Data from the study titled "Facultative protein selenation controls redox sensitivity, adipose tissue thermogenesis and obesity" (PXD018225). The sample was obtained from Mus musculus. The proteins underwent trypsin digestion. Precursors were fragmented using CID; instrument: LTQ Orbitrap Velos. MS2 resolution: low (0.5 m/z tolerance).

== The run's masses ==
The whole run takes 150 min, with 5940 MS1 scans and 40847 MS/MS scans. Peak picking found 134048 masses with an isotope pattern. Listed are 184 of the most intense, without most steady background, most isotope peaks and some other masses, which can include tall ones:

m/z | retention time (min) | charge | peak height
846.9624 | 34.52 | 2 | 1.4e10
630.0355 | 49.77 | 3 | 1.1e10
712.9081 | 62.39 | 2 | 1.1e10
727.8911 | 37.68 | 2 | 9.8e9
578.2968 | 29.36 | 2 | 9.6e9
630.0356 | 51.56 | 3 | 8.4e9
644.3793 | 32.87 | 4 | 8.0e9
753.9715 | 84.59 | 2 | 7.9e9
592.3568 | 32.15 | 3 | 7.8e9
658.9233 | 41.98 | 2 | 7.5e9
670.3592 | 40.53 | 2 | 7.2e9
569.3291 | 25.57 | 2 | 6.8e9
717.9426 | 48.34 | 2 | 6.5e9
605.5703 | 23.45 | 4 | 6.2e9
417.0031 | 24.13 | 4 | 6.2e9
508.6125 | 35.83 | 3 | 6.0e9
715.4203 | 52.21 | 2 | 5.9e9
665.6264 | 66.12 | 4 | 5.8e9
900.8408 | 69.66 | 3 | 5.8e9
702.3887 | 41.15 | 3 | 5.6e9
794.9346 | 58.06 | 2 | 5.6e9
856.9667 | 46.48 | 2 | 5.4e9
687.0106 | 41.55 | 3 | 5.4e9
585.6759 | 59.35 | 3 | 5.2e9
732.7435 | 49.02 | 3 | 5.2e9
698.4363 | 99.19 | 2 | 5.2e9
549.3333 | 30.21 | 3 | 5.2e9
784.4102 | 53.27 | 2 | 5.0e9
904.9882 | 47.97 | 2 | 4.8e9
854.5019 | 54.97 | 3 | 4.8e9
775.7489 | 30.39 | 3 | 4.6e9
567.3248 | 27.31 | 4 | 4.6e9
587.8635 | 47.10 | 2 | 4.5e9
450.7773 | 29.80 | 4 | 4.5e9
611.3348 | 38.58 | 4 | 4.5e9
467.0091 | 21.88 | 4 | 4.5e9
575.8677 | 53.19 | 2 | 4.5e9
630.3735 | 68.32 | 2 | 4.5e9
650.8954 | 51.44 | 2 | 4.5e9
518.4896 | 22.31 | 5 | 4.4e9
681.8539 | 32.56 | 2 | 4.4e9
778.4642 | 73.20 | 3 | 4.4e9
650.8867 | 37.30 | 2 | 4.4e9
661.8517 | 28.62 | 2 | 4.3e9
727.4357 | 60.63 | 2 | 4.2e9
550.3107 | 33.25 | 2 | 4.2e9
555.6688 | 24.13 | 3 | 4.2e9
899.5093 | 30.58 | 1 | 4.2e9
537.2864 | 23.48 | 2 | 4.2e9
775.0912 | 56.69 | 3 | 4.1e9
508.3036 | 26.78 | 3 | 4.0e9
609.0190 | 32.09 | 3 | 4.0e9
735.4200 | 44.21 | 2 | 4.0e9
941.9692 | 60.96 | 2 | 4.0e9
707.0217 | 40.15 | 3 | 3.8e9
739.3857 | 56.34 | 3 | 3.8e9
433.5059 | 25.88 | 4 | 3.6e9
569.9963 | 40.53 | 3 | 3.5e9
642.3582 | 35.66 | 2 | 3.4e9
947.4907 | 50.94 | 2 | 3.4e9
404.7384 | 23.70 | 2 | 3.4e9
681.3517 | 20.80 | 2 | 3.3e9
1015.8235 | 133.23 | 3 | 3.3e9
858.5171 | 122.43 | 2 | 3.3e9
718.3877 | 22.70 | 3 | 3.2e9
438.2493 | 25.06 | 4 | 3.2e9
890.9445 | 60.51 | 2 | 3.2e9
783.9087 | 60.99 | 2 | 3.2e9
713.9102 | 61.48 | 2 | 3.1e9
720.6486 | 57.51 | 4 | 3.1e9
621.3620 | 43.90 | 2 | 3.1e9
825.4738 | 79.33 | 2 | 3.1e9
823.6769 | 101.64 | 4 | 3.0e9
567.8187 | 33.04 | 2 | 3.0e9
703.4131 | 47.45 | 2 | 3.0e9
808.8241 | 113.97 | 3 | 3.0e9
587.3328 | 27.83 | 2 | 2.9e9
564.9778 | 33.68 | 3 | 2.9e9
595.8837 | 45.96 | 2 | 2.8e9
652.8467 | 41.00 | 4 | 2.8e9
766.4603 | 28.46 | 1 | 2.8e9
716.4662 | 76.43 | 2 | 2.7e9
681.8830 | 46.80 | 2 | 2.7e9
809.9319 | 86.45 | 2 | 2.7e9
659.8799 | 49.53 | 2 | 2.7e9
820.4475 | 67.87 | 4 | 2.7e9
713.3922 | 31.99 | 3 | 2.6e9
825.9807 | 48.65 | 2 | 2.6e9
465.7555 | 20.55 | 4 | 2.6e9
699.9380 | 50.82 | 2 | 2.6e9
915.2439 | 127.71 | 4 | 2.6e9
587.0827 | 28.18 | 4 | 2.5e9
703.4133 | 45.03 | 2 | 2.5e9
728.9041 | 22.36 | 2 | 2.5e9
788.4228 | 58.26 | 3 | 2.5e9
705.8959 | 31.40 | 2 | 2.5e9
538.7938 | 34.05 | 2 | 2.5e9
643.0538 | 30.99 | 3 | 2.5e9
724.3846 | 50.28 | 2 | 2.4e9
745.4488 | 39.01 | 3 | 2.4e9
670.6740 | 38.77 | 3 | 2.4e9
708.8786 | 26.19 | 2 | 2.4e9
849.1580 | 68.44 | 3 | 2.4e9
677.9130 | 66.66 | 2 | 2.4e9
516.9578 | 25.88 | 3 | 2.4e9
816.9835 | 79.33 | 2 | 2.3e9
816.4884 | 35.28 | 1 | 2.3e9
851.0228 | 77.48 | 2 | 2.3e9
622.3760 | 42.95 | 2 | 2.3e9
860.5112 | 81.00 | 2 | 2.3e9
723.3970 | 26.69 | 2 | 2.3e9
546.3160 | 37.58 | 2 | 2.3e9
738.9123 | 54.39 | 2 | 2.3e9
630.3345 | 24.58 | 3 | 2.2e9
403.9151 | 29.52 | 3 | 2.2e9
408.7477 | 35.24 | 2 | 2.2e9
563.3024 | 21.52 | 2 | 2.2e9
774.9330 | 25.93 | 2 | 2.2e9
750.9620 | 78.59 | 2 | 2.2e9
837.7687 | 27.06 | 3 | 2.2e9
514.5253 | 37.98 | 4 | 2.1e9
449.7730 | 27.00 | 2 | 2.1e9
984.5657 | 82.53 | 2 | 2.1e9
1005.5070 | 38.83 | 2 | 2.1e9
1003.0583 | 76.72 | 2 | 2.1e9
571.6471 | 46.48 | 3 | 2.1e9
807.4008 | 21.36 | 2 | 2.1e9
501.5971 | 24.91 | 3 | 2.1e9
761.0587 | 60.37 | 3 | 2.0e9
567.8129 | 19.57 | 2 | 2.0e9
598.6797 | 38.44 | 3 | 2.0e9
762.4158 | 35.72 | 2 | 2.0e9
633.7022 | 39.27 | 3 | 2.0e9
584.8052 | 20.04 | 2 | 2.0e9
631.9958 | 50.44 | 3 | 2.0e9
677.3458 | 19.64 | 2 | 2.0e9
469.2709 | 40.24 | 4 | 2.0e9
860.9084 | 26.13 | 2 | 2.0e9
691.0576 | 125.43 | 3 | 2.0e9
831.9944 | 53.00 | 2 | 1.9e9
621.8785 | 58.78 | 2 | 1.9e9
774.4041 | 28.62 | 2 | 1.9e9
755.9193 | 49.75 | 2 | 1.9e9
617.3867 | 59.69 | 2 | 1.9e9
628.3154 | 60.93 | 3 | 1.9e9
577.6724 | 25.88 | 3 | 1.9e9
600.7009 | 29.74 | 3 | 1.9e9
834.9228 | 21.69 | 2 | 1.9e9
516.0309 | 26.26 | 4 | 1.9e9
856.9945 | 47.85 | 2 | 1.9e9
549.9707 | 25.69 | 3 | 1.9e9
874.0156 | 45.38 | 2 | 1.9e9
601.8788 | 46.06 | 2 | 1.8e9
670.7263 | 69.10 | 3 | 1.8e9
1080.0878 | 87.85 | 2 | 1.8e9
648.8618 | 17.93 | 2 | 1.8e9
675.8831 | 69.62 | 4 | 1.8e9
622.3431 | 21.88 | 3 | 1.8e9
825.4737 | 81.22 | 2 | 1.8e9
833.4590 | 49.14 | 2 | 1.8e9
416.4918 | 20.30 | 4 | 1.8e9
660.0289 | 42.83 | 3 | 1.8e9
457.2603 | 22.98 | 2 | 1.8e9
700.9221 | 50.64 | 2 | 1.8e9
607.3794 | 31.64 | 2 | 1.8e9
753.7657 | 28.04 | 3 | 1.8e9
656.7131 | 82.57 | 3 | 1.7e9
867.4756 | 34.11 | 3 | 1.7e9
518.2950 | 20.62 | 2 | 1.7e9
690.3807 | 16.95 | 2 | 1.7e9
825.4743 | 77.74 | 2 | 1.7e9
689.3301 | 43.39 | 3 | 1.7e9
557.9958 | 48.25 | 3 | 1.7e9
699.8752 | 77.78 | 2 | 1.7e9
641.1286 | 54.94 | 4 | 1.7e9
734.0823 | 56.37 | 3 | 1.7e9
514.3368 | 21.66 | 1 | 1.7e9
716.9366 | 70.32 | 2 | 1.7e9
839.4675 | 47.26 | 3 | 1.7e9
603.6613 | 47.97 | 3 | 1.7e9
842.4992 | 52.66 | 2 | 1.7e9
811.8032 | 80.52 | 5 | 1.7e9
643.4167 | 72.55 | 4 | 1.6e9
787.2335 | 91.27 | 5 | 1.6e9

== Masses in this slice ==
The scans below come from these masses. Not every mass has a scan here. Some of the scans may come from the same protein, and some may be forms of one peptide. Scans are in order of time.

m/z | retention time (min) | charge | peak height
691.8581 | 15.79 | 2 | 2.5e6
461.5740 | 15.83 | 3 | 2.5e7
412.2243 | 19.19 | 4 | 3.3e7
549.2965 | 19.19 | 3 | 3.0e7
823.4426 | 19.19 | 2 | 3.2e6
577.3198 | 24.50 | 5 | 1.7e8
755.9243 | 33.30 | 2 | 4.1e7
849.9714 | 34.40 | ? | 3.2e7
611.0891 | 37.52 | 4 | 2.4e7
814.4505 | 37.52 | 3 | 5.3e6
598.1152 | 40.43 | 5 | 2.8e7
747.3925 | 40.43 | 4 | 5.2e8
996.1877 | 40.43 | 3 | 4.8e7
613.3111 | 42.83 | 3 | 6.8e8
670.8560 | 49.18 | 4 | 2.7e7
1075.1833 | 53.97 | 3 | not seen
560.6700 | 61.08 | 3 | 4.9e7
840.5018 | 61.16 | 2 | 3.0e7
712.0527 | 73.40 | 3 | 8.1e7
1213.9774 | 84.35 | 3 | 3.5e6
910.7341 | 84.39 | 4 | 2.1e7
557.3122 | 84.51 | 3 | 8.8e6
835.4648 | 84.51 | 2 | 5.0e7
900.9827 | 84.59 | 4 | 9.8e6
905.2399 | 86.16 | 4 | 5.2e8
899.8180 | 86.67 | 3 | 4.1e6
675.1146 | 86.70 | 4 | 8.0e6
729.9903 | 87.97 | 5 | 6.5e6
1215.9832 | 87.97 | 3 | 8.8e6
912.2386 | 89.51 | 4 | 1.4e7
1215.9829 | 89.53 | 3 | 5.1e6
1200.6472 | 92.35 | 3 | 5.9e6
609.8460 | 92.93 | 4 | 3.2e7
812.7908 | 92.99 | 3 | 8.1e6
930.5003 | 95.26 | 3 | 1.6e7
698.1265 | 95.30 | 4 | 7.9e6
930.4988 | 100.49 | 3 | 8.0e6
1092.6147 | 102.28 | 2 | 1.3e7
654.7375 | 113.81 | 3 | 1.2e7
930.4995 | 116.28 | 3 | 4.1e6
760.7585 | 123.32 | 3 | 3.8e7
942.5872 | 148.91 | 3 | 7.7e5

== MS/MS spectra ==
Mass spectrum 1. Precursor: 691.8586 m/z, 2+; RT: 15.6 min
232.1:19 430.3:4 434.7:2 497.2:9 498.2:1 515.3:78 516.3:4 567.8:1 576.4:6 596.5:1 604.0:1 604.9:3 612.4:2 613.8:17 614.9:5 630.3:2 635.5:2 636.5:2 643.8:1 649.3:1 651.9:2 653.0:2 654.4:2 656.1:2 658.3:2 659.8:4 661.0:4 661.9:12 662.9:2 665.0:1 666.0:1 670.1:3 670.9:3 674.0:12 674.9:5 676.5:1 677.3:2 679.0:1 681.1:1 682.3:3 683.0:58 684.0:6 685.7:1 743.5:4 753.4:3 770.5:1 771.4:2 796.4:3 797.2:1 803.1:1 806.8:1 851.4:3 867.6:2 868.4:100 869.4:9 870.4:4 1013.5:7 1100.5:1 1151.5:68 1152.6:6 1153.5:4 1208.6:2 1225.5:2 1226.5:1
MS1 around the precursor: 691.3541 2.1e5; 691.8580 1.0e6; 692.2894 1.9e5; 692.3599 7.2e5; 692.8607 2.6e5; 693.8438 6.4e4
Plausible peptides:
- (tmt)-YFGRDPADGR: 90%
Marked peaks: [(232.1, "y2"), (497.2, "y5-H2O"), (515.3, "y5"), (516.3, "y5 isotope"), (612.4, "y6-H2O"), (630.3, "y6"), (683.0, "precursor-H2O^2"), (753.4, "b4"), (851.4, "b5-NH3"), (868.4, "b5"), (869.4, "b5 isotope"), (1151.5, "b8"), (1152.6, "b8 isotope"), (1208.6, "b9")]

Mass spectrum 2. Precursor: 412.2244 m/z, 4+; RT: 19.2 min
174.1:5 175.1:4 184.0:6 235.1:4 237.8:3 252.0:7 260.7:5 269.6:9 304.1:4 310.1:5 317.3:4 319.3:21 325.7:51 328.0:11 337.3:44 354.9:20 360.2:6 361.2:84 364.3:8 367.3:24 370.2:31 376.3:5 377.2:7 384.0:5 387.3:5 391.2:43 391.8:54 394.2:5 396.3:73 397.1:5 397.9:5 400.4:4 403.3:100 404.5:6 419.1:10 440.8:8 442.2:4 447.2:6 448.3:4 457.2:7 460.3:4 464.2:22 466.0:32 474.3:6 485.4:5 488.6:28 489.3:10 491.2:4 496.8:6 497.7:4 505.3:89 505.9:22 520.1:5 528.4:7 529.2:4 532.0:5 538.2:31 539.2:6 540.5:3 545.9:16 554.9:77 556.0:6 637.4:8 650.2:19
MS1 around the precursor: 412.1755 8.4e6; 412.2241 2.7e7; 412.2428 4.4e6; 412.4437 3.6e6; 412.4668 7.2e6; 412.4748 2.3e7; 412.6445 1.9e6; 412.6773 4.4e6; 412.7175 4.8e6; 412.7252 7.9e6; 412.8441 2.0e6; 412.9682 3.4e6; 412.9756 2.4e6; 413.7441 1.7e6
Plausible peptides:
- (tmt)-RPLHFEVM(ox)SER: 99%
Marked peaks: [(269.6, "y4^2"), (304.1, "y2"), (319.3, "y5^2"), (337.3, "b6^3"), (367.3, "b4^2"), (391.2, "y3"), (505.3, "b6^2"), (538.2, "y4"), (539.2, "y4 isotope"), (545.9, "b7-H2O^2"), (554.9, "b7^2"), (637.4, "y5")]

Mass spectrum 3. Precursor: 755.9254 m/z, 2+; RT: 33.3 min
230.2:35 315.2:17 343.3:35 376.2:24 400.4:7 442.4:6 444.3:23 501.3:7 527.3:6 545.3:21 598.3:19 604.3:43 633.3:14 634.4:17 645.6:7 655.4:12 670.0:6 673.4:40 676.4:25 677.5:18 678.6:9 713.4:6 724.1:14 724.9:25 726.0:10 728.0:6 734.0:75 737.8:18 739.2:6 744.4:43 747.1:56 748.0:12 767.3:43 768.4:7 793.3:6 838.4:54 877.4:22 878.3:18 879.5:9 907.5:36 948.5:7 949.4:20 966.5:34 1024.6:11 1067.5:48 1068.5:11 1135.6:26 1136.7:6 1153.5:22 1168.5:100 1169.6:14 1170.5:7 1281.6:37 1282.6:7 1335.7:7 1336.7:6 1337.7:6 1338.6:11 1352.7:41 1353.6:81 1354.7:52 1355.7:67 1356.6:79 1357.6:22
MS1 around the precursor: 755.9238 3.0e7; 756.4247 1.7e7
Plausible peptides:
- (tmt)-LTTQAYC(nem)K(tmt): 99%
Marked peaks: [(315.2, "a1"), (343.3, "b1"), (376.2, "y1"), (444.3, "b2"), (527.3, "b3-H2O"), (545.3, "b3"), (604.3, "y2"), (655.4, "b4-H2O"), (673.4, "b4"), (744.4, "b5"), (747.1, "precursor-H2O^2"), (767.3, "y3"), (768.4, "y3 isotope"), (838.4, "y4"), (907.5, "b6"), (948.5, "y5-H2O"), (949.4, "y5-NH3"), (966.5, "y5"), (1067.5, "y6"), (1068.5, "y6 isotope"), (1135.6, "b7"), (1136.7, "b7 isotope"), (1168.5, "y7"), (1169.6, "y7 isotope")]

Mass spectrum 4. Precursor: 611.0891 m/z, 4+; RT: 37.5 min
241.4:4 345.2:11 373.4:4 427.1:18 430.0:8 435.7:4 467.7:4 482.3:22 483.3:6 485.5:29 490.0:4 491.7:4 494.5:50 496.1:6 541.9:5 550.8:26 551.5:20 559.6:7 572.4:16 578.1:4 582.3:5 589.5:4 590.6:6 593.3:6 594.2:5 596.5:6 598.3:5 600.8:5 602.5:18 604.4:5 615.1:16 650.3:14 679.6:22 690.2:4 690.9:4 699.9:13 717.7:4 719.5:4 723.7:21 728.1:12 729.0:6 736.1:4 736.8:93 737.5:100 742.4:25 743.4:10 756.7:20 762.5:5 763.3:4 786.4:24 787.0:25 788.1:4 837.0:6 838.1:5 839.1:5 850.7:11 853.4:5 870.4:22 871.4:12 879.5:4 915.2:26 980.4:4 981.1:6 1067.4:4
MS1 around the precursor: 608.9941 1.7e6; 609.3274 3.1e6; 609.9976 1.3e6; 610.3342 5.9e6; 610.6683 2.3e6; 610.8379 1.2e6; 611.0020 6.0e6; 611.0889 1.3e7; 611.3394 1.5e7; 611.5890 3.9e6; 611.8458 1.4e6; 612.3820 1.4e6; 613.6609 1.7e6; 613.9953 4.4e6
Plausible peptides:
- (tmt)-K(tmt)ASLELQEDVQEMHAVR: 99%
Marked peaks: [(345.2, "y3"), (482.3, "y4"), (483.3, "y4 isotope"), (494.5, "b5^2"), (550.8, "b6^2"), (615.1, "b7^2"), (679.6, "b8^2"), (699.9, "b14^3"), (723.7, "b15^3"), (728.1, "y12^2 or b9-H2O^2"), (736.8, "b9^2"), (742.4, "y6"), (743.4, "y6 isotope"), (756.7, "b16^3"), (786.4, "b10^2"), (850.7, "b11^2"), (853.4, "y7-NH3"), (870.4, "y7"), (871.4, "y7 isotope"), (915.2, "b12^2")]

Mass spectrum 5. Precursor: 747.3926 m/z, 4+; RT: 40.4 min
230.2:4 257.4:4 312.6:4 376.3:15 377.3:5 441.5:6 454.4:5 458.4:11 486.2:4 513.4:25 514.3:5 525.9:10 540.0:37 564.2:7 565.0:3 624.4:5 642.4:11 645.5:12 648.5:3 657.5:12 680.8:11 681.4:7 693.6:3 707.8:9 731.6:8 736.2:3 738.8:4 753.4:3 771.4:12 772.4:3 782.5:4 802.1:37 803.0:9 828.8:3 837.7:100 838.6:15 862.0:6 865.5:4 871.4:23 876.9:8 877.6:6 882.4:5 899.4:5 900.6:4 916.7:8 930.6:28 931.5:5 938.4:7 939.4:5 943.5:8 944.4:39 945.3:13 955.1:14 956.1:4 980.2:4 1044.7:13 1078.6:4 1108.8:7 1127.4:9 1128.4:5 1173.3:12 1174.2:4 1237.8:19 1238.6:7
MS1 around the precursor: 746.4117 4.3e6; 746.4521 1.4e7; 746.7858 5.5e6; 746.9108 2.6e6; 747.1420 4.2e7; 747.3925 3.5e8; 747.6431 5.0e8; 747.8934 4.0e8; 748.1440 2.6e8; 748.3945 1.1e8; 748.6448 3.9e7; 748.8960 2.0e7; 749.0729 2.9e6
Plausible peptides:
- (tmt)-EAQK(tmt)YPNAELAWC(nem)QEEHK(tmt): 99%
Marked peaks: [(257.4, "y2^2"), (376.3, "y1"), (377.3, "y1 isotope"), (458.4, "b4^2"), (513.4, "y2"), (514.3, "y2 isotope"), (540.0, "b5^2"), (564.2, "y6^2"), (624.4, "y3-H2O"), (642.4, "y3"), (645.5, "b7^2"), (657.5, "y7^2"), (680.8, "b8^2"), (753.4, "y4-H2O"), (771.4, "y4"), (772.4, "y4 isotope"), (802.1, "b10^2"), (837.7, "b11^2"), (876.9, "y17^3"), (882.4, "y5-NH3"), (899.4, "y5"), (930.6, "b12^2"), (955.1, "y13^2"), (1044.7, "b13^2"), (1078.6, "b5"), (1108.8, "b14^2"), (1127.4, "y6"), (1128.4, "y6 isotope"), (1173.3, "b15^2"), (1237.8, "b16^2")]

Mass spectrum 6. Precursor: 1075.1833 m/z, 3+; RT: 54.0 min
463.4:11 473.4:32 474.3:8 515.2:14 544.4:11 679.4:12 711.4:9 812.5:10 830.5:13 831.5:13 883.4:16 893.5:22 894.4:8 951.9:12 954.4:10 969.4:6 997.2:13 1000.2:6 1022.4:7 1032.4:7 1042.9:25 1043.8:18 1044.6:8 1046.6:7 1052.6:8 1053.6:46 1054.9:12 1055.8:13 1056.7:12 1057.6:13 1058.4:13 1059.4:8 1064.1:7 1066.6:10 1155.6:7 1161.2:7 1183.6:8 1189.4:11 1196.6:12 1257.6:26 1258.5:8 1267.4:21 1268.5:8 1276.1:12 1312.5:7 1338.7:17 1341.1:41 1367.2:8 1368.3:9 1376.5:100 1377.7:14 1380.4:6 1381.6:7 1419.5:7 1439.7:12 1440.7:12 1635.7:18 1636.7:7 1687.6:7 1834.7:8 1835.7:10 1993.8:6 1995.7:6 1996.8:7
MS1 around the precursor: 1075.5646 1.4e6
Plausible peptides:
- (tmt)-NPYLLSEEEDGDGDASIENSDAEAPK(tmt): 90%
Marked peaks: [(473.4, "y2"), (474.3, "y2 isotope"), (544.4, "y3"), (812.5, "b5-H2O"), (830.5, "b5"), (1046.6, "b7"), (1189.4, "y9"), (1276.1, "b22^2"), (1341.1, "b23^2"), (1367.2, "b24-H2O^2"), (1376.5, "b24^2"), (1419.5, "b10"), (1834.7, "b15"), (1835.7, "b15 isotope")]

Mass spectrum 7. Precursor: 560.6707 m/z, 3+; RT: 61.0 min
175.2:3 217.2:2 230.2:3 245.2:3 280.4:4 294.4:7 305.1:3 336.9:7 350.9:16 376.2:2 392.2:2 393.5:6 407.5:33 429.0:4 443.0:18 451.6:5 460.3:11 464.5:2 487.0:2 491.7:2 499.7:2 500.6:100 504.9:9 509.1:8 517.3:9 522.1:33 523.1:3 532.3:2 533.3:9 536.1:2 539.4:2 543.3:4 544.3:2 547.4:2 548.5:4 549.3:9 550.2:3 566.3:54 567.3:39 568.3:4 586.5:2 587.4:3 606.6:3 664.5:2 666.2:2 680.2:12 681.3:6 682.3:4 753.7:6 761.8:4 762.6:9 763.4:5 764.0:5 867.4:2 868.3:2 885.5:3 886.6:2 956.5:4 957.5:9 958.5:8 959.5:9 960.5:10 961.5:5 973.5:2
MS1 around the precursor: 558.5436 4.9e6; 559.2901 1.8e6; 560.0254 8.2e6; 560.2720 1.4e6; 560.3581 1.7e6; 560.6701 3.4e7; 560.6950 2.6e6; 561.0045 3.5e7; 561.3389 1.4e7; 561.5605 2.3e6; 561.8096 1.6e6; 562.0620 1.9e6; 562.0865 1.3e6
Plausible peptides:
- (tmt)-K(tmt)LLADDPFFR: 99%
Marked peaks: [(175.2, "y1"), (294.4, "b1^2"), (305.1, "y2-NH3"), (350.9, "b2^2"), (407.5, "b3^2"), (443.0, "b4^2"), (500.6, "b5^2"), (566.3, "y4"), (587.4, "b1"), (606.6, "b7^2"), (680.2, "b8^2"), (753.7, "b9^2"), (867.4, "y7")]

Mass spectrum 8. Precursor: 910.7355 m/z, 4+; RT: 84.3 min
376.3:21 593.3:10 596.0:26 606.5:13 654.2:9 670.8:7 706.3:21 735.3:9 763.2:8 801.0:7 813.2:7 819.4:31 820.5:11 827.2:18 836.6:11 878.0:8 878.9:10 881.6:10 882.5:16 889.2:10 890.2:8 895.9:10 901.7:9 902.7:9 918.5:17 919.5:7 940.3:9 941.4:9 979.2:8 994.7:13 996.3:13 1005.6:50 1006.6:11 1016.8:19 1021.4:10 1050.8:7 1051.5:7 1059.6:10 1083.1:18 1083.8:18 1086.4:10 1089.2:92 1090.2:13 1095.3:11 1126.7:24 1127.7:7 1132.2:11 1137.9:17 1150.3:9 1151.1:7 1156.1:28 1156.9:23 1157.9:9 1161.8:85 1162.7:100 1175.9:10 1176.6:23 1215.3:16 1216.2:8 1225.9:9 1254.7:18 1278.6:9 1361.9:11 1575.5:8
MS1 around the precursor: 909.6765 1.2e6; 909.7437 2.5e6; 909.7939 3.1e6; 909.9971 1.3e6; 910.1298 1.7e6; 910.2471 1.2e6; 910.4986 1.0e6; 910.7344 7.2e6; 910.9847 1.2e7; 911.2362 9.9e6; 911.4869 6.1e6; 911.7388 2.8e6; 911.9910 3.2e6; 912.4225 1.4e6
Plausible peptides:
- (tmt)-YAELLVSQGVVNQPEYEEEISK(tmt)YDK(tmt) with a sodium ion in place of a proton (+21.982 Da) (unlocalised): 90%
Marked peaks: [(376.3, "y1"), (593.3, "b3"), (606.5, "y6^2"), (654.2, "y3"), (706.3, "b4"), (819.4, "b5"), (820.5, "b5 isotope"), (836.6, "y17^3"), (881.6, "y10^2"), (918.5, "b6"), (919.5, "b6 isotope"), (940.3, "b15^2"), (1005.6, "y12^2 or b7"), (1016.8, "y22^3"), (1021.4, "b16^2"), (1059.6, "y23^3"), (1086.4, "b17^2"), (1126.7, "y14^2"), (1215.3, "b19^2"), (1225.9, "y16^2"), (1361.9, "y19^2"), (1575.5, "b23^2")]

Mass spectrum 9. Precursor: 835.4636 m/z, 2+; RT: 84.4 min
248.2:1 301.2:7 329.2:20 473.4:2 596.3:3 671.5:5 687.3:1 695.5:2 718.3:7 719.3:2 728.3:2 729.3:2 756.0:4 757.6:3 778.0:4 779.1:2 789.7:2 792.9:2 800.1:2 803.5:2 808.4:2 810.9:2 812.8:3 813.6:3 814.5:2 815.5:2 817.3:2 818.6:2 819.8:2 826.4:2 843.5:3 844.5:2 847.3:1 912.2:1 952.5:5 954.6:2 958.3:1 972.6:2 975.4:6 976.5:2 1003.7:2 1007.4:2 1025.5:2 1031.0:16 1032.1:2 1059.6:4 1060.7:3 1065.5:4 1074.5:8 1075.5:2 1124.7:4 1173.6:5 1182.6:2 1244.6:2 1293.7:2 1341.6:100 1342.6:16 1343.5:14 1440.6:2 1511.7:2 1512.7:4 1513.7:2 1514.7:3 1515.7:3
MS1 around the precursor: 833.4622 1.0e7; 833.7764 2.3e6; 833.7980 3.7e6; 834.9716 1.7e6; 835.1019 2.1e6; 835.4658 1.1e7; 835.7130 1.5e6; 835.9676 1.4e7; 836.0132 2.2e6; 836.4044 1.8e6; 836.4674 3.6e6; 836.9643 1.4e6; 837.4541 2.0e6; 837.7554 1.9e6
Plausible peptides:
- (tmt)-VPAVVQELC(nem)TTR: 99%
Marked peaks: [(301.2, "a1"), (329.2, "b1"), (596.3, "b4"), (671.5, "y11^2"), (695.5, "b5"), (718.3, "y5"), (719.3, "y5 isotope"), (826.4, "precursor-H2O^2"), (952.5, "b7"), (975.4, "y7"), (976.5, "y7 isotope"), (1065.5, "b8"), (1074.5, "y8"), (1075.5, "y8 isotope"), (1173.6, "y9"), (1293.7, "b9"), (1341.6, "y11"), (1342.6, "y11 isotope")]

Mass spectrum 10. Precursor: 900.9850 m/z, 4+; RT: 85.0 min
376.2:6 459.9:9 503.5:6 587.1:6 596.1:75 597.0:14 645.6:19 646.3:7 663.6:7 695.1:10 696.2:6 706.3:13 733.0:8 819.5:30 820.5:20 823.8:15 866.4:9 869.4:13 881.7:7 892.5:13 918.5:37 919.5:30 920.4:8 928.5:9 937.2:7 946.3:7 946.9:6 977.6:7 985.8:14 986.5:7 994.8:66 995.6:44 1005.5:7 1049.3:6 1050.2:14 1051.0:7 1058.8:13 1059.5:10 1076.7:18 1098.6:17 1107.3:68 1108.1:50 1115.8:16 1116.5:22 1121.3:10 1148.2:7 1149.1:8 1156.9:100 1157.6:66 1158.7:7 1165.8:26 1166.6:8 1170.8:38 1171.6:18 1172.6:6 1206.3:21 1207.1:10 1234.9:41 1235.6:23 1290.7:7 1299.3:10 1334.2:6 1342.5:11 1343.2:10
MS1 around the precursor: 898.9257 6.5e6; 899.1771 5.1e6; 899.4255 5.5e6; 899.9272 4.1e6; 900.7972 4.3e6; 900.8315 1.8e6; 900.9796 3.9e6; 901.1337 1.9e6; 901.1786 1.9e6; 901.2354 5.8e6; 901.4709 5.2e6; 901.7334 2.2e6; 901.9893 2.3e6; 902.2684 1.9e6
Plausible peptides:
- (tmt)-YAELLVSQGVVN(-nh3)QPEYEEEISK(tmt)YDK(tmt): 45%
- (tmt)-YAELLVSQGVVNQ(-nh3)PEYEEEISK(tmt)YDK(tmt): 25%
- something else: 30%
Localization is not certain.
Marked peaks, assuming the first: [(376.2, "y1"), (459.9, "b6^2"), (706.3, "b4"), (819.5, "b5"), (820.5, "b5 isotope"), (866.4, "y18^3"), (881.7, "y10^2"), (918.5, "b6"), (977.6, "a7"), (994.8, "y12^2"), (1005.5, "b7"), (1058.8, "y13^2"), (1098.6, "y5"), (1107.3, "y14^2"), (1116.5, "b8-NH3"), (1156.9, "y15^2"), (1206.3, "y16^2"), (1234.9, "y17^2"), (1342.5, "y19^2")]

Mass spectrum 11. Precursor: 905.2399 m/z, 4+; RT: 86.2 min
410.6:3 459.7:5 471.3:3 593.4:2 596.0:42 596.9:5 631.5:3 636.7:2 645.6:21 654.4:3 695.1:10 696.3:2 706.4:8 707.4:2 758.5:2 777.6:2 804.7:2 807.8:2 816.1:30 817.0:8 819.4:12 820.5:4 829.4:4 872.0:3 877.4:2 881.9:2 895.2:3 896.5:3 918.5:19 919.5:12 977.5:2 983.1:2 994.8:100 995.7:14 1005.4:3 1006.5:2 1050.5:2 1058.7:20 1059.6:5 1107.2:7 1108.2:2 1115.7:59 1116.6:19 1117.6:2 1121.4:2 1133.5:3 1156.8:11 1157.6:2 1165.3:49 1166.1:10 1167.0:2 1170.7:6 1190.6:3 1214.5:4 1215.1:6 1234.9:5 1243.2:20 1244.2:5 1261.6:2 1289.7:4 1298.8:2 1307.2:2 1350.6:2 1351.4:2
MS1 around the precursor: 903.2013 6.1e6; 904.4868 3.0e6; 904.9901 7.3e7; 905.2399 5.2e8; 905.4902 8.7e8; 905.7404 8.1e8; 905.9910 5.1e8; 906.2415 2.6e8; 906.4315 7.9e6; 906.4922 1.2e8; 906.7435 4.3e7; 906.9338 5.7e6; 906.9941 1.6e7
Against scan 8, this peptide measures about 21.98 Da lighter. The peaks in common include that scan's b4, b5, b6 and y3. Moved by the same mass, divided by the ion's charge: scan 8's y14^2 to 1115.7.
Plausible peptides:
- (tmt)-YAELLVSQGVVNQPEYEEEISK(tmt)YDK(tmt): 99%
Marked peaks: [(596.0, "b9^2"), (645.6, "b10^2"), (654.4, "y3"), (695.1, "b11^2"), (706.4, "b4"), (707.4, "b4 isotope"), (816.1, "b13^2"), (819.4, "b5"), (820.5, "b5 isotope"), (918.5, "b6"), (919.5, "b6 isotope"), (994.8, "y12^2"), (1005.4, "b7"), (1006.5, "b7 isotope"), (1058.7, "y13^2"), (1115.7, "y14^2"), (1133.5, "b8"), (1165.3, "y15^2"), (1190.6, "b9"), (1243.2, "y17^2"), (1289.7, "b10"), (1307.2, "y18^2")]

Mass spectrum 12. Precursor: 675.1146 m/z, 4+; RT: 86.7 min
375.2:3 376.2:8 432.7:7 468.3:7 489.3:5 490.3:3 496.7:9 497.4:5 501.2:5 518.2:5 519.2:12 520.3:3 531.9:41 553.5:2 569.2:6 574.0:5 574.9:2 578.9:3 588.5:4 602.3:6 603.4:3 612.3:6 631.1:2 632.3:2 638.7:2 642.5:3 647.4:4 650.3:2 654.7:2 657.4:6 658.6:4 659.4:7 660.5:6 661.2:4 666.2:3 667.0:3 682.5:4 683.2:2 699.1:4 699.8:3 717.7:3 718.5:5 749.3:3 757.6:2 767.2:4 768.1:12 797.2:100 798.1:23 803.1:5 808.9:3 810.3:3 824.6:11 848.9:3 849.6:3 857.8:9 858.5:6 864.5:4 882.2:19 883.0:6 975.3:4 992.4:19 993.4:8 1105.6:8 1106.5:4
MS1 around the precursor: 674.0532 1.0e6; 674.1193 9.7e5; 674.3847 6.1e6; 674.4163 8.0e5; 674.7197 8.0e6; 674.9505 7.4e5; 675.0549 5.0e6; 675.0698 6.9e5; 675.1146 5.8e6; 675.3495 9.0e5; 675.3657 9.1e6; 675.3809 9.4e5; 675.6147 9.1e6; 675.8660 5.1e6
Plausible peptides:
- (tmt)-QMLM(ox)DAGLPVIHC(nem)PSHIIPVR: 95%
Marked peaks: [(489.3, "b2"), (496.7, "b7^2"), (531.9, "y13^3"), (602.3, "b3"), (603.4, "b3 isotope"), (749.3, "b4"), (797.2, "y13^2"), (864.5, "b5"), (882.2, "y15^2"), (992.4, "b7"), (993.4, "b7 isotope"), (1105.6, "b8"), (1106.5, "b8 isotope")]

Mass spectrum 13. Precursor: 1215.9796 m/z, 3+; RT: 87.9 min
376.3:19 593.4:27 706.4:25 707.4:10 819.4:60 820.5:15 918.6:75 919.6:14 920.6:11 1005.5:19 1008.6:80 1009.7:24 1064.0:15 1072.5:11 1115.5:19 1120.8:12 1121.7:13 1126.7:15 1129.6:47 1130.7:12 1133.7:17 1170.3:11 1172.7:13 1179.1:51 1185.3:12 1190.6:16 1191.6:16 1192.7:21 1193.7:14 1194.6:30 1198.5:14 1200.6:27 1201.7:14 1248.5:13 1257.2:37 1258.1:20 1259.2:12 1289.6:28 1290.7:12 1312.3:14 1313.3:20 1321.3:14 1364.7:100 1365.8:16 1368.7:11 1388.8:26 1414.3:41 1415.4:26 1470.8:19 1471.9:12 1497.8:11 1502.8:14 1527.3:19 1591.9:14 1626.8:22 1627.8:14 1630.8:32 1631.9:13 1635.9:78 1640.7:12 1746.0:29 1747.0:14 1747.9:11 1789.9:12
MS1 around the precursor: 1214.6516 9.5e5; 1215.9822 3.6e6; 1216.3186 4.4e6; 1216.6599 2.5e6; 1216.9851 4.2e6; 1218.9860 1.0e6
Against scan 11, this peptide measures about 27.99 Da heavier. Recurring here: that scan's b4, b5, b6, b7, b8, b9 and b10. Moved by the same mass, divided by the ion's charge: scan 11's y12^2 to 1008.6, y13^2 to 1072.5, y14^2 to 1129.6, y15^2 to 1179.1, y17^2 to 1257.2.
Plausible peptides:
- (tmt)-YAELLVSQGVVNQPEYEEEIS(fo)K(tmt)YDK(tmt): 85%
- something else: 15%
Marked peaks: [(376.3, "y1"), (593.4, "b3"), (706.4, "b4"), (707.4, "b4 isotope"), (819.4, "b5"), (820.5, "b5 isotope"), (918.6, "b6"), (919.6, "b6 isotope"), (1005.5, "b7"), (1008.6, "y12^2"), (1072.5, "y13^2"), (1115.5, "b8-H2O"), (1126.7, "y5"), (1129.6, "y14^2"), (1133.7, "b8"), (1170.3, "y15-H2O^2"), (1179.1, "y15^2"), (1190.6, "b9"), (1257.2, "y17^2"), (1289.6, "b10"), (1290.7, "b10 isotope"), (1321.3, "y18^2"), (1364.7, "y19^2"), (1368.7, "y7"), (1388.8, "b11"), (1414.3, "y20^2"), (1470.8, "y21^2"), (1497.8, "y8"), (1502.8, "b12"), (1527.3, "y22^2"), (1591.9, "y23^2"), (1626.8, "y9"), (1627.8, "y9 isotope"), (1630.8, "b13"), (1631.9, "b13 isotope"), (1635.9, "b24^2"), (1789.9, "y10")]

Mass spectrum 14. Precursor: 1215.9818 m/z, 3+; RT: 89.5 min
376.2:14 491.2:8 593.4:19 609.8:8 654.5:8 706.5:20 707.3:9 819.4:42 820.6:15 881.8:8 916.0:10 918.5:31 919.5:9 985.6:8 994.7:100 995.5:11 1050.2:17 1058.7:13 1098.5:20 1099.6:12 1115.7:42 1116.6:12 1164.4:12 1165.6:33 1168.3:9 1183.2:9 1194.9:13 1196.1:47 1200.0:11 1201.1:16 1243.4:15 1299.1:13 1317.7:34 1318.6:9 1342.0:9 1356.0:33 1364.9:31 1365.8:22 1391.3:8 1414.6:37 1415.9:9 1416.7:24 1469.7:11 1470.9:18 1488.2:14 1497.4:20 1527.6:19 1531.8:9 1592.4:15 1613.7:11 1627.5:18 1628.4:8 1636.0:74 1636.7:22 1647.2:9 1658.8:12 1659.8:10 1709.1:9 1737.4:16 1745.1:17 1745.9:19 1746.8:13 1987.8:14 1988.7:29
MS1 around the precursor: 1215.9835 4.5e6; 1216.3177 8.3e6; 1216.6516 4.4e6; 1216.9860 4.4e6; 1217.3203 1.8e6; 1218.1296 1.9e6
Same precursor as scan 13, but 2 min later. A modification may sit on another residue here, which would move the fragments between the two sites. Shared peaks include scan 13's b5, b6, b24^2, y1, y19^2, y20^2, y21^2 and y22^2.
Plausible peptides:
- (tmt)-YAELLVS(fo)QGVVNQPEYEEEISK(tmt)YDK(tmt): 85%
- something else: 15%
Marked peaks: [(376.2, "y1"), (491.2, "y2"), (593.4, "b3"), (609.8, "b9^2"), (654.5, "y3"), (819.4, "b5"), (820.6, "b5 isotope"), (881.8, "y10^2"), (918.5, "b6"), (919.5, "b6 isotope"), (985.6, "y12-H2O^2"), (994.7, "y12^2"), (1058.7, "y13^2"), (1098.5, "y5"), (1099.6, "y5 isotope"), (1115.7, "y14^2"), (1165.6, "y15^2"), (1243.4, "y17^2"), (1317.7, "b10"), (1318.6, "b10 isotope"), (1364.9, "y19^2"), (1414.6, "y20^2"), (1416.7, "b11"), (1469.7, "y8"), (1470.9, "y21^2"), (1488.2, "b22-NH3^2 or b22-H2O^2"), (1527.6, "y22^2"), (1627.5, "y24^2"), (1636.0, "b24^2"), (1658.8, "b13"), (1659.8, "b13 isotope")]

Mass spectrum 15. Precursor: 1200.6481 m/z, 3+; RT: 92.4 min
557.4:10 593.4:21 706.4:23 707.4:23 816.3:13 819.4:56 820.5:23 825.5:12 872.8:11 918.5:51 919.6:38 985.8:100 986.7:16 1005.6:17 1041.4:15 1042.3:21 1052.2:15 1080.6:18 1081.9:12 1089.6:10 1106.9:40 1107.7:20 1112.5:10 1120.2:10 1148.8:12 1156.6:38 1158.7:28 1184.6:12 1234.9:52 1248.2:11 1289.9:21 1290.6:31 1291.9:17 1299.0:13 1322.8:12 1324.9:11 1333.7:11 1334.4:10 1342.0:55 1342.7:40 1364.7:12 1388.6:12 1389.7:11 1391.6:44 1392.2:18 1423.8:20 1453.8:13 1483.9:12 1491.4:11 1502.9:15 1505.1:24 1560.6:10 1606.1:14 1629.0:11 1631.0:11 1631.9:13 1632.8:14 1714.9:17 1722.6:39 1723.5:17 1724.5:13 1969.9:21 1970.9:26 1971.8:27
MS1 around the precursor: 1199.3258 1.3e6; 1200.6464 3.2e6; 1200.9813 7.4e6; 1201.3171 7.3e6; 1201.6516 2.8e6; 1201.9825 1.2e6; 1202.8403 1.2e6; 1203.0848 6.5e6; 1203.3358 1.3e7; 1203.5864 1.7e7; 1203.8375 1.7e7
Relative to scan 11, the neutral mass is about 18.01 Da lighter. The peaks in common include scan 11's b4, b5, b6, b7 and b13^2. Shifted by that mass, divided by the ion's charge: that scan's y12^2 to 985.8, y14^2 to 1106.9, y15^2 to 1156.6.
Plausible peptides:
- (tmt)-YAELLVSQGVVNQPEYEEEISK(tmt)YD(-h2o)K(tmt): 55%
- (tmt)-YAELLVSQGVVNQPEYEEEIS(-h2o)K(tmt)YDK(tmt): 25%
- (tmt)-YAELLVSQGVVNQPEYEEE(-h2o)ISK(tmt)YDK(tmt): 5%
- something else: 15%
Localization is not certain.
Marked peaks, assuming the first: [(593.4, "b3"), (706.4, "b4"), (816.3, "b13^2"), (819.4, "b5"), (820.5, "b5 isotope"), (872.8, "y10^2"), (918.5, "b6"), (919.6, "b6 isotope"), (985.8, "y12^2"), (1005.6, "b7"), (1080.6, "y5"), (1106.9, "y14^2"), (1156.6, "y15^2"), (1322.8, "y7"), (1342.0, "y19^2"), (1388.6, "b11"), (1389.7, "b11 isotope"), (1391.6, "y20^2"), (1502.9, "b12"), (1631.0, "b13"), (1631.9, "b13 isotope"), (1969.9, "y12"), (1970.9, "y12 isotope")]

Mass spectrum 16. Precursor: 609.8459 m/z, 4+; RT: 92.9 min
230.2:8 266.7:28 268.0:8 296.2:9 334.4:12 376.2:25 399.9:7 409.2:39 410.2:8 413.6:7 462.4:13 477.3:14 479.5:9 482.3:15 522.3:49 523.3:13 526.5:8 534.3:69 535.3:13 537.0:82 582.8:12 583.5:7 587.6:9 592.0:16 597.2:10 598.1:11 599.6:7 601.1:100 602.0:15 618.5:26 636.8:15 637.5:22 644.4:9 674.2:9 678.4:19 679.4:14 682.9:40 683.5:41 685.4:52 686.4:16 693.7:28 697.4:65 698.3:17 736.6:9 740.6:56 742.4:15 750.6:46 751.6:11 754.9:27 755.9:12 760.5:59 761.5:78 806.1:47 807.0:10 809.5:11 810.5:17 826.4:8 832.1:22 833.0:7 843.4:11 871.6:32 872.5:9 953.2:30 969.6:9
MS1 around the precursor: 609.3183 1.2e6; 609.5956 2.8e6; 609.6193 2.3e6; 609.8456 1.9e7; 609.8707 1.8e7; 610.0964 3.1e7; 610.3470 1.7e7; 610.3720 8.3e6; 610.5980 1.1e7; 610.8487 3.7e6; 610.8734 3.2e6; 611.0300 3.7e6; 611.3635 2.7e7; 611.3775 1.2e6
Plausible peptides:
- (tmt)-RLPVMMDEALNYLEK(tmt)R: 99%
Marked peaks: [(266.7, "y2^2"), (413.6, "b5^2"), (479.5, "b6^2"), (482.3, "b2-NH3"), (526.5, "y6^2"), (537.0, "b7^2"), (601.1, "b8^2"), (618.5, "y8^2"), (636.8, "b9^2"), (644.4, "y3-NH3"), (682.9, "y9^2"), (693.7, "b10^2"), (740.6, "y10^2"), (750.6, "b11^2"), (806.1, "y11^2"), (809.5, "b5-NH3"), (826.4, "b5"), (832.1, "b12^2"), (871.6, "y12^2"), (953.2, "b14^2"), (969.6, "y14^2")]

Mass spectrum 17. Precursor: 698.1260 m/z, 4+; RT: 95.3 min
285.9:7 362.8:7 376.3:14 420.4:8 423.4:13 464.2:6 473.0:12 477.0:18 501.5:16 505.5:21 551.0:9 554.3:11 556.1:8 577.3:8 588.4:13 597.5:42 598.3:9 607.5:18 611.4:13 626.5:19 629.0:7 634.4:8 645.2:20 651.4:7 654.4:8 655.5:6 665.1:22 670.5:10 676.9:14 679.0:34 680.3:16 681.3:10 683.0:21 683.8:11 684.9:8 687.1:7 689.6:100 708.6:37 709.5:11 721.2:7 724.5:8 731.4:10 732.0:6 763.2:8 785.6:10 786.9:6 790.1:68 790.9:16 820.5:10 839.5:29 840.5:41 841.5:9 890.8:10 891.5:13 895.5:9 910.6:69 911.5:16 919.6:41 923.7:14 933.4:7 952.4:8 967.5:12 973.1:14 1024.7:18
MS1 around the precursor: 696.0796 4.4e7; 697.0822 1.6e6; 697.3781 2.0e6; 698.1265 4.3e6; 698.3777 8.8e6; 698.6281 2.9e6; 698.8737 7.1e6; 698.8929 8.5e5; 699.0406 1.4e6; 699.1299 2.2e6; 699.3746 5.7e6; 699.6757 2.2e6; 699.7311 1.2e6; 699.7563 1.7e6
Plausible peptides:
- (tmt)-GPAVGIDLGTTYSC(nem)VGVFQHGK(tmt): 99%
Marked peaks: [(285.9, "y3^2"), (376.3, "y1"), (423.4, "y5^2"), (473.0, "y6^2"), (501.5, "y7^2"), (551.0, "y8^2"), (554.3, "b4"), (597.5, "b11-H2O^2"), (611.4, "b5"), (665.1, "y9^2"), (679.0, "b12-H2O^2"), (680.3, "y4-H2O"), (689.6, "y16^3"), (708.6, "y10^2"), (724.5, "b6"), (731.4, "b13^2"), (790.1, "y11^2"), (839.5, "b7"), (840.5, "y12^2"), (910.6, "y14-H2O^2"), (919.6, "y14^2"), (923.7, "b16^2"), (952.4, "b8"), (973.1, "b17^2")]

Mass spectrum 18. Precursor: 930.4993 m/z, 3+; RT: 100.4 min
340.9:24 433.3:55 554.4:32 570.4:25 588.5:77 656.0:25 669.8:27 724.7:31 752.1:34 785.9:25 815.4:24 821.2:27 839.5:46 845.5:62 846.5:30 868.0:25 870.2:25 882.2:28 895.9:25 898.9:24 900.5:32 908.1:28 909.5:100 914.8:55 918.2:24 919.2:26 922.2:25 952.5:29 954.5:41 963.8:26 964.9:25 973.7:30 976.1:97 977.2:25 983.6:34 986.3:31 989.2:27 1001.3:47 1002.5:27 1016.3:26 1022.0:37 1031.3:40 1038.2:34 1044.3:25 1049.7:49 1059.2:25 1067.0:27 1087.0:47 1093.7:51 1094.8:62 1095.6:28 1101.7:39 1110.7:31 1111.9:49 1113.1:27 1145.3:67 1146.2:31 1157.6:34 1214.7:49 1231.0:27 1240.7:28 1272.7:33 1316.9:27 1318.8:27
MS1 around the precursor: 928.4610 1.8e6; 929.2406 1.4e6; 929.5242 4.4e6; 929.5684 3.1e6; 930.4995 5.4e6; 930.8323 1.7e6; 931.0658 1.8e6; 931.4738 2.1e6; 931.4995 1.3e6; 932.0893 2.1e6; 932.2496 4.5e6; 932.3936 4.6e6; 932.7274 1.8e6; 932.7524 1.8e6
Same neutral mass as scan 17, in a different charge state, but 5 min later. The peaks in common include scan 17's b4, b7 and b8.
Plausible peptides:
- (tmt)-GPAVGIDLGTTYSC(nem)VGVFQHGK(tmt): 90%
Marked peaks: [(433.3, "y2"), (554.4, "b4"), (570.4, "y3"), (839.5, "b7"), (845.5, "y5 or b14^2"), (952.5, "b8"), (976.1, "y15^2"), (983.6, "y7-H2O"), (1001.3, "y7"), (1002.5, "y7 isotope"), (1101.7, "b19-H2O^2"), (1110.7, "b10 or b19^2")]

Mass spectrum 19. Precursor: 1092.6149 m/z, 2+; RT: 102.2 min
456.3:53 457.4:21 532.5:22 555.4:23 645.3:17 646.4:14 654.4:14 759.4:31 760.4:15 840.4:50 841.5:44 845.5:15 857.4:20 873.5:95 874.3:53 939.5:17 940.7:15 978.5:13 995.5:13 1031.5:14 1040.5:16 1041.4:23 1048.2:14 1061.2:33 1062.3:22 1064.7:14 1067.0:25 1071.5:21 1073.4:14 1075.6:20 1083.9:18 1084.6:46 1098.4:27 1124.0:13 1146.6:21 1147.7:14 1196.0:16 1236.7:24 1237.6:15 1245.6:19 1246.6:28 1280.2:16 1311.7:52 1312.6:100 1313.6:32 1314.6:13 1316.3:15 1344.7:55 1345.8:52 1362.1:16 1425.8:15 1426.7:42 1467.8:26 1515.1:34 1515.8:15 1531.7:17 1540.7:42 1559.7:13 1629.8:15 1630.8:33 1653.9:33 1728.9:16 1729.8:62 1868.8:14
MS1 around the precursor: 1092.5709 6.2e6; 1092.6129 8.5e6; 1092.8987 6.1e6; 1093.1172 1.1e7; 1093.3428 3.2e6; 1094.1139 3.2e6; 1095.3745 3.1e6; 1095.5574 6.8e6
Plausible peptides:
- (tmt)-SSQLNNPQFVWVVPALR: 99%
Marked peaks: [(456.3, "y4"), (457.4, "y4 isotope"), (532.5, "b3"), (555.4, "y5"), (645.3, "b4"), (654.4, "y6"), (759.4, "b5"), (760.4, "b5 isotope"), (840.4, "y7"), (845.5, "a6"), (873.5, "b6"), (874.3, "b6 isotope"), (939.5, "y8"), (1098.4, "b8"), (1245.6, "b9"), (1311.7, "y11"), (1344.7, "b10"), (1345.8, "b10 isotope"), (1425.8, "y12"), (1629.8, "b12"), (1728.9, "b13")]

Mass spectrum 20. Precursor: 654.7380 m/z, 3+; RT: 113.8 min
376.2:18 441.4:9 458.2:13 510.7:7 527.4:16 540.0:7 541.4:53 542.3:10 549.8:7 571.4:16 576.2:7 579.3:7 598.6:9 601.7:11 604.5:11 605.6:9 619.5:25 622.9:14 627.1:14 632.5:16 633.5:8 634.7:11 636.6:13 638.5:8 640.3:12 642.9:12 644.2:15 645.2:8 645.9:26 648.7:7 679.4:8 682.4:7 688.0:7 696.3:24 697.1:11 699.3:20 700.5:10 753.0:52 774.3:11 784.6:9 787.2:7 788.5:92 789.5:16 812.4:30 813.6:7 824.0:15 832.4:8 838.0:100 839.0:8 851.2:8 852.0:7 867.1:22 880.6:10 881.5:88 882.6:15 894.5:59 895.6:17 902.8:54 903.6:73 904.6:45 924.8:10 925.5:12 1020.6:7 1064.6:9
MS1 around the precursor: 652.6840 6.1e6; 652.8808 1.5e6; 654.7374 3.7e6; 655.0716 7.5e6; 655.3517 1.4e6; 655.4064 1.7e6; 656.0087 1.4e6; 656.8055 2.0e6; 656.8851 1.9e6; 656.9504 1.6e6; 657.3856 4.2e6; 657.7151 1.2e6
Plausible peptides:
- (tmt)-C(nem)LQLLRPGGVLAVLR: 99%
Marked peaks: [(441.4, "y9^2 or y4-NH3"), (458.2, "y4 or b1"), (541.4, "b6^2"), (571.4, "y5"), (632.5, "y12^2"), (648.7, "precursor-H2O^3"), (682.4, "b3-NH3"), (696.3, "b10^2 or y13^2"), (699.3, "b3"), (700.5, "b3 isotope"), (753.0, "y14^2 or b11^2"), (784.6, "y8"), (788.5, "b12^2"), (812.4, "b4"), (813.6, "b4 isotope"), (838.0, "b13^2"), (881.5, "y9"), (882.6, "y9 isotope"), (894.5, "b14^2"), (925.5, "b5"), (1020.6, "y10-NH3"), (1064.6, "b6-NH3")]

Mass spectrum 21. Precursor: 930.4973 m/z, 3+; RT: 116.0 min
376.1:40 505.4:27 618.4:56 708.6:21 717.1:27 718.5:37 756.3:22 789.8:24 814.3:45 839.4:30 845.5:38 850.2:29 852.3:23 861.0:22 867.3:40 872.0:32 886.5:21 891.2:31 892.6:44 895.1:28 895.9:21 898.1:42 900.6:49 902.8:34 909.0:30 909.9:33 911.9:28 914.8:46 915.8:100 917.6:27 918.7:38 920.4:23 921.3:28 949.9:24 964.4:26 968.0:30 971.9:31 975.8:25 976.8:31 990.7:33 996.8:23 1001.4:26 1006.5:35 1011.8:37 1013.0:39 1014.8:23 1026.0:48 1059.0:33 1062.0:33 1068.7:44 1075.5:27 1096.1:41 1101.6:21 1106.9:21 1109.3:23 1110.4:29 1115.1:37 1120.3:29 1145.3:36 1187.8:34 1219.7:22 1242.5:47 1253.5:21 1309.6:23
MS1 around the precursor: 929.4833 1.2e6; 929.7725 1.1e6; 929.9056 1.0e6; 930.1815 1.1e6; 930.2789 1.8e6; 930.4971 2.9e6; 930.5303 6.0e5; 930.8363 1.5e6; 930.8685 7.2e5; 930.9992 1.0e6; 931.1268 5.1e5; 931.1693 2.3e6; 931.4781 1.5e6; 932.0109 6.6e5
The same neutral mass as scan 17, in a different charge state, but 21 min later. Recurring here: scan 17's b7, y1, y10^2 and y11^2.
Plausible peptides:
- (tmt)-GPAVGIDLGTTYSC(nem)VGVFQHGK(tmt): 90%
Marked peaks: [(376.1, "y1"), (708.6, "y10^2"), (789.8, "y11^2"), (839.4, "b7"), (845.5, "y5"), (891.2, "y13^2"), (895.1, "b15^2"), (975.8, "y15^2"), (1001.4, "y7"), (1101.6, "b19-H2O^2")]

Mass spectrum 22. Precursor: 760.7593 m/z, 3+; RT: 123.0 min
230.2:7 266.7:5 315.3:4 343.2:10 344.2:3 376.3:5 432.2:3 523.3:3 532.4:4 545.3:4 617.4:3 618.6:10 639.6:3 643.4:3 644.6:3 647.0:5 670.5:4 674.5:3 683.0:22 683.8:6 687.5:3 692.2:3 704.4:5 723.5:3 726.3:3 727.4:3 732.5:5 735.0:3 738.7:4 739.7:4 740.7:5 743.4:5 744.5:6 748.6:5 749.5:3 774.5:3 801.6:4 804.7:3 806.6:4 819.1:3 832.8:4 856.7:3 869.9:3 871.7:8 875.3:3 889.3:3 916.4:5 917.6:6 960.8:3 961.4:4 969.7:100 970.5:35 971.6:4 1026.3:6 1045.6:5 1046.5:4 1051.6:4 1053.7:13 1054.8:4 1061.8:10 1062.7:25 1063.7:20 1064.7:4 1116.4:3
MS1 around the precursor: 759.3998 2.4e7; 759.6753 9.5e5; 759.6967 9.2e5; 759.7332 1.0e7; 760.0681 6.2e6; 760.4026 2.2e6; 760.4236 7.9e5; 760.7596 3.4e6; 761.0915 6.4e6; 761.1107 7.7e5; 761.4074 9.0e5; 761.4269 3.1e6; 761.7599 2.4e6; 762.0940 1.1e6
Against scan 16, the neutral mass is about 156.10 Da lighter. Recurring here: that scan's y8^2, y9^2, y12^2 and y14^2. Moved by the same mass: scan 16's b5 to 670.5 (b4 here).
Plausible peptides:
- (tmt)-LPVMMDEALNYLEK(tmt)R: 99%
Marked peaks: [(315.3, "a1"), (343.2, "b1"), (532.4, "y2"), (618.6, "y8^2"), (643.4, "y3-H2O"), (670.5, "b4"), (683.0, "y9^2"), (774.5, "y4"), (871.7, "y12^2"), (916.4, "b6"), (969.7, "y14^2"), (1045.6, "b7"), (1046.5, "b7 isotope"), (1051.6, "y6"), (1053.7, "b14^2"), (1116.4, "b8")]

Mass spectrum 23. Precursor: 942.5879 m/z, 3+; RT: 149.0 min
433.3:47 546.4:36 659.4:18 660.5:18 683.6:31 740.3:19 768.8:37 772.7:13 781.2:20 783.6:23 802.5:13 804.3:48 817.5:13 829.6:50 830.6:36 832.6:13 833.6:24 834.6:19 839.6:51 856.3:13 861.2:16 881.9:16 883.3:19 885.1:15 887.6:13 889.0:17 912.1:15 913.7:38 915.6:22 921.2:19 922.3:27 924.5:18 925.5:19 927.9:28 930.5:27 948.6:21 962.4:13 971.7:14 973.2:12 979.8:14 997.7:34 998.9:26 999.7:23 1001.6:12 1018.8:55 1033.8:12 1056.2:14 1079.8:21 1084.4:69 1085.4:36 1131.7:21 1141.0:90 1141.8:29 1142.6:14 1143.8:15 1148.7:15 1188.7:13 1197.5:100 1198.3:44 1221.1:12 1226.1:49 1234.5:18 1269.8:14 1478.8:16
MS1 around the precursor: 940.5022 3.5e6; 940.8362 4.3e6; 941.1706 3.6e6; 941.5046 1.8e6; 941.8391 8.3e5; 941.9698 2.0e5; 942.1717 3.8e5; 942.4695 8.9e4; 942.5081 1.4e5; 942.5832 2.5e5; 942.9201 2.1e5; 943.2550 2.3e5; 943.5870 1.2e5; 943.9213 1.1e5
Plausible peptides:
- (tmt)-LSIPAALALGSAALGAAFATGLLLGK(tmt): 99%
Marked peaks: [(433.3, "y2"), (546.4, "y3"), (659.4, "y4"), (683.6, "b13^2"), (740.3, "b14^2"), (768.8, "b15^2"), (772.7, "y5"), (802.5, "y15^2"), (804.3, "b16^2"), (829.6, "y6"), (839.6, "b17^2"), (930.5, "y7 or y18^2"), (948.6, "b19^2 or b8-H2O"), (1001.6, "y8"), (1018.8, "b21-H2O^2"), (1079.8, "b9"), (1084.4, "b22^2"), (1131.7, "y9-NH3 or b23-H2O^2"), (1141.0, "b23^2"), (1148.7, "y9"), (1197.5, "b24^2"), (1226.1, "b25^2"), (1478.8, "b14")]

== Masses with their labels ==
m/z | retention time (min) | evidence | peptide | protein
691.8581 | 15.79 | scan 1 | (tmt)-YFGRDPADGR | Pnpt1
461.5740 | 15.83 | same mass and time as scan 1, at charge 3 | (tmt)-YFGRDPADGR | Pnpt1
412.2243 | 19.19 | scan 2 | (tmt)-RPLHFEVM(ox)SER | Alas1
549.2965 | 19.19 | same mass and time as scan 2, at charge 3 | (tmt)-RPLHFEVM(ox)SER | Alas1
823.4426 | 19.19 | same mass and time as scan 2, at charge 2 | (tmt)-RPLHFEVM(ox)SER | Alas1
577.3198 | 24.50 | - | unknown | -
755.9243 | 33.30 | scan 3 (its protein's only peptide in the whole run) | (tmt)-LTTQAYC(nem)K(tmt) | Emc8 (rests on one peptide)
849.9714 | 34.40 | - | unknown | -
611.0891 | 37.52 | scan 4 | (tmt)-K(tmt)ASLELQEDVQEMHAVR | Alas1
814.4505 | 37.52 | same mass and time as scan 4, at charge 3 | (tmt)-K(tmt)ASLELQEDVQEMHAVR | Alas1
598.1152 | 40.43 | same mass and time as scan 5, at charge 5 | (tmt)-EAQK(tmt)YPNAELAWC(nem)QEEHK(tmt) | Ogdh
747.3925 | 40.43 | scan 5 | (tmt)-EAQK(tmt)YPNAELAWC(nem)QEEHK(tmt) | Ogdh
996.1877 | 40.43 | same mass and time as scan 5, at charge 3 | (tmt)-EAQK(tmt)YPNAELAWC(nem)QEEHK(tmt) | Ogdh
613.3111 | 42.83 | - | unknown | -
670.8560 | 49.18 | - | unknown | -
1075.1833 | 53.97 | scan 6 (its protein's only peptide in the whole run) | (tmt)-NPYLLSEEEDGDGDASIENSDAEAPK(tmt) | Nemf (rests on one peptide)
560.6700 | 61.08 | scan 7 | (tmt)-K(tmt)LLADDPFFR | Coq8b
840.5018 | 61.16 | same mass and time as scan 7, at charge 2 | (tmt)-K(tmt)LLADDPFFR | Coq8b
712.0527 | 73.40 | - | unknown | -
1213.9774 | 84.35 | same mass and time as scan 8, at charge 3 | (tmt)-YAELLVSQGVVNQPEYEEEISK(tmt)YDK(tmt) plus a sodium ion in place of a proton (+21.982 Da), site not determined | Ogdh
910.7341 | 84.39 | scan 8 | (tmt)-YAELLVSQGVVNQPEYEEEISK(tmt)YDK(tmt) and a sodium ion in place of a proton (+21.982 Da), position not fixed by the fragments | Ogdh
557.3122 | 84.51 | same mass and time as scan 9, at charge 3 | (tmt)-VPAVVQELC(nem)TTR | Coq8b
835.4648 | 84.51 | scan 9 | (tmt)-VPAVVQELC(nem)TTR | Coq8b
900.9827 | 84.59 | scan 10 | (tmt)-YAELLVSQGVVN(-nh3)QPEYEEEISK(tmt)YDK(tmt) (only a guess) | Ogdh, if the peptide is right
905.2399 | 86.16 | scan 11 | (tmt)-YAELLVSQGVVNQPEYEEEISK(tmt)YDK(tmt) | Ogdh
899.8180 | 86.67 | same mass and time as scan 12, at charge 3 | (tmt)-QMLM(ox)DAGLPVIHC(nem)PSHIIPVR | Alas1
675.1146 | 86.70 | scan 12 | (tmt)-QMLM(ox)DAGLPVIHC(nem)PSHIIPVR | Alas1
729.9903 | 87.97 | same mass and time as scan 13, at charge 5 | (tmt)-YAELLVSQGVVNQPEYEEEIS(fo)K(tmt)YDK(tmt) | Ogdh
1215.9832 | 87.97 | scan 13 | (tmt)-YAELLVSQGVVNQPEYEEEIS(fo)K(tmt)YDK(tmt) | Ogdh
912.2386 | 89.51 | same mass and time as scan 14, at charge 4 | (tmt)-YAELLVS(fo)QGVVNQPEYEEEISK(tmt)YDK(tmt) | Ogdh
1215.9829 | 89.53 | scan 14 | (tmt)-YAELLVS(fo)QGVVNQPEYEEEISK(tmt)YDK(tmt) | Ogdh
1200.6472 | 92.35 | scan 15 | (tmt)-YAELLVSQGVVNQPEYEEEISK(tmt)YD(-h2o)K(tmt) (site uncertain) | Ogdh
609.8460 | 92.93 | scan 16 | (tmt)-RLPVMMDEALNYLEK(tmt)R | Alg5
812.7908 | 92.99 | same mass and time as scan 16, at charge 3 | (tmt)-RLPVMMDEALNYLEK(tmt)R | Alg5
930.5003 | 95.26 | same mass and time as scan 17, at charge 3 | (tmt)-GPAVGIDLGTTYSC(nem)VGVFQHGK(tmt) | Hspa8
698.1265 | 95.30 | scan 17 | (tmt)-GPAVGIDLGTTYSC(nem)VGVFQHGK(tmt) | Hspa8
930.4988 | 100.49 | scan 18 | (tmt)-GPAVGIDLGTTYSC(nem)VGVFQHGK(tmt) | Hspa8
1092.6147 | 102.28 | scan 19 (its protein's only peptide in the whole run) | (tmt)-SSQLNNPQFVWVVPALR | Usp24 (rests on one peptide)
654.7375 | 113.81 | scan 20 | (tmt)-C(nem)LQLLRPGGVLAVLR | Comtd1
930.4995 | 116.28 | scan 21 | (tmt)-GPAVGIDLGTTYSC(nem)VGVFQHGK(tmt) | Hspa8
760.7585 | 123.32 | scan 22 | (tmt)-LPVMMDEALNYLEK(tmt)R | Alg5
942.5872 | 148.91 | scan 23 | (tmt)-LSIPAALALGSAALGAAFATGLLLGK(tmt) | Comtd1

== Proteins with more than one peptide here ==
- Scans 2, 4 and 12: 3 peptides of 5-aminolevulinate synthase, non-specific, mitochondrial (Alas1, Q8VC19). These scans cover residues 127-143, 515-535 and 616-626 of its 642 residues.
- Scans 5, 8, 11, 13, 14 and 15: 2 peptides of 2-oxoglutarate dehydrogenase complex component E1 (Ogdh, Q60597). These scans cover residues 540-564 and 944-961 of its 1023 residues. Scan 10 may belong here too.
- Scans 7 and 9: 2 peptides of Atypical kinase COQ8B, mitochondrial (Coq8b, Q566J8). These scans cover residues 300-321 of its 533 residues.
- Scans 16 and 22: 2 peptides of Dolichyl-phosphate beta-glucosyltransferase (Alg5, Q9DB25). These scans cover residues 79-94 of its 324 residues.
- Scans 20 and 23: 2 peptides of Catechol O-methyltransferase domain-containing protein 1 (Comtd1, Q8BIG7). These scans cover residues 8-33 and 198-212 of its 262 residues.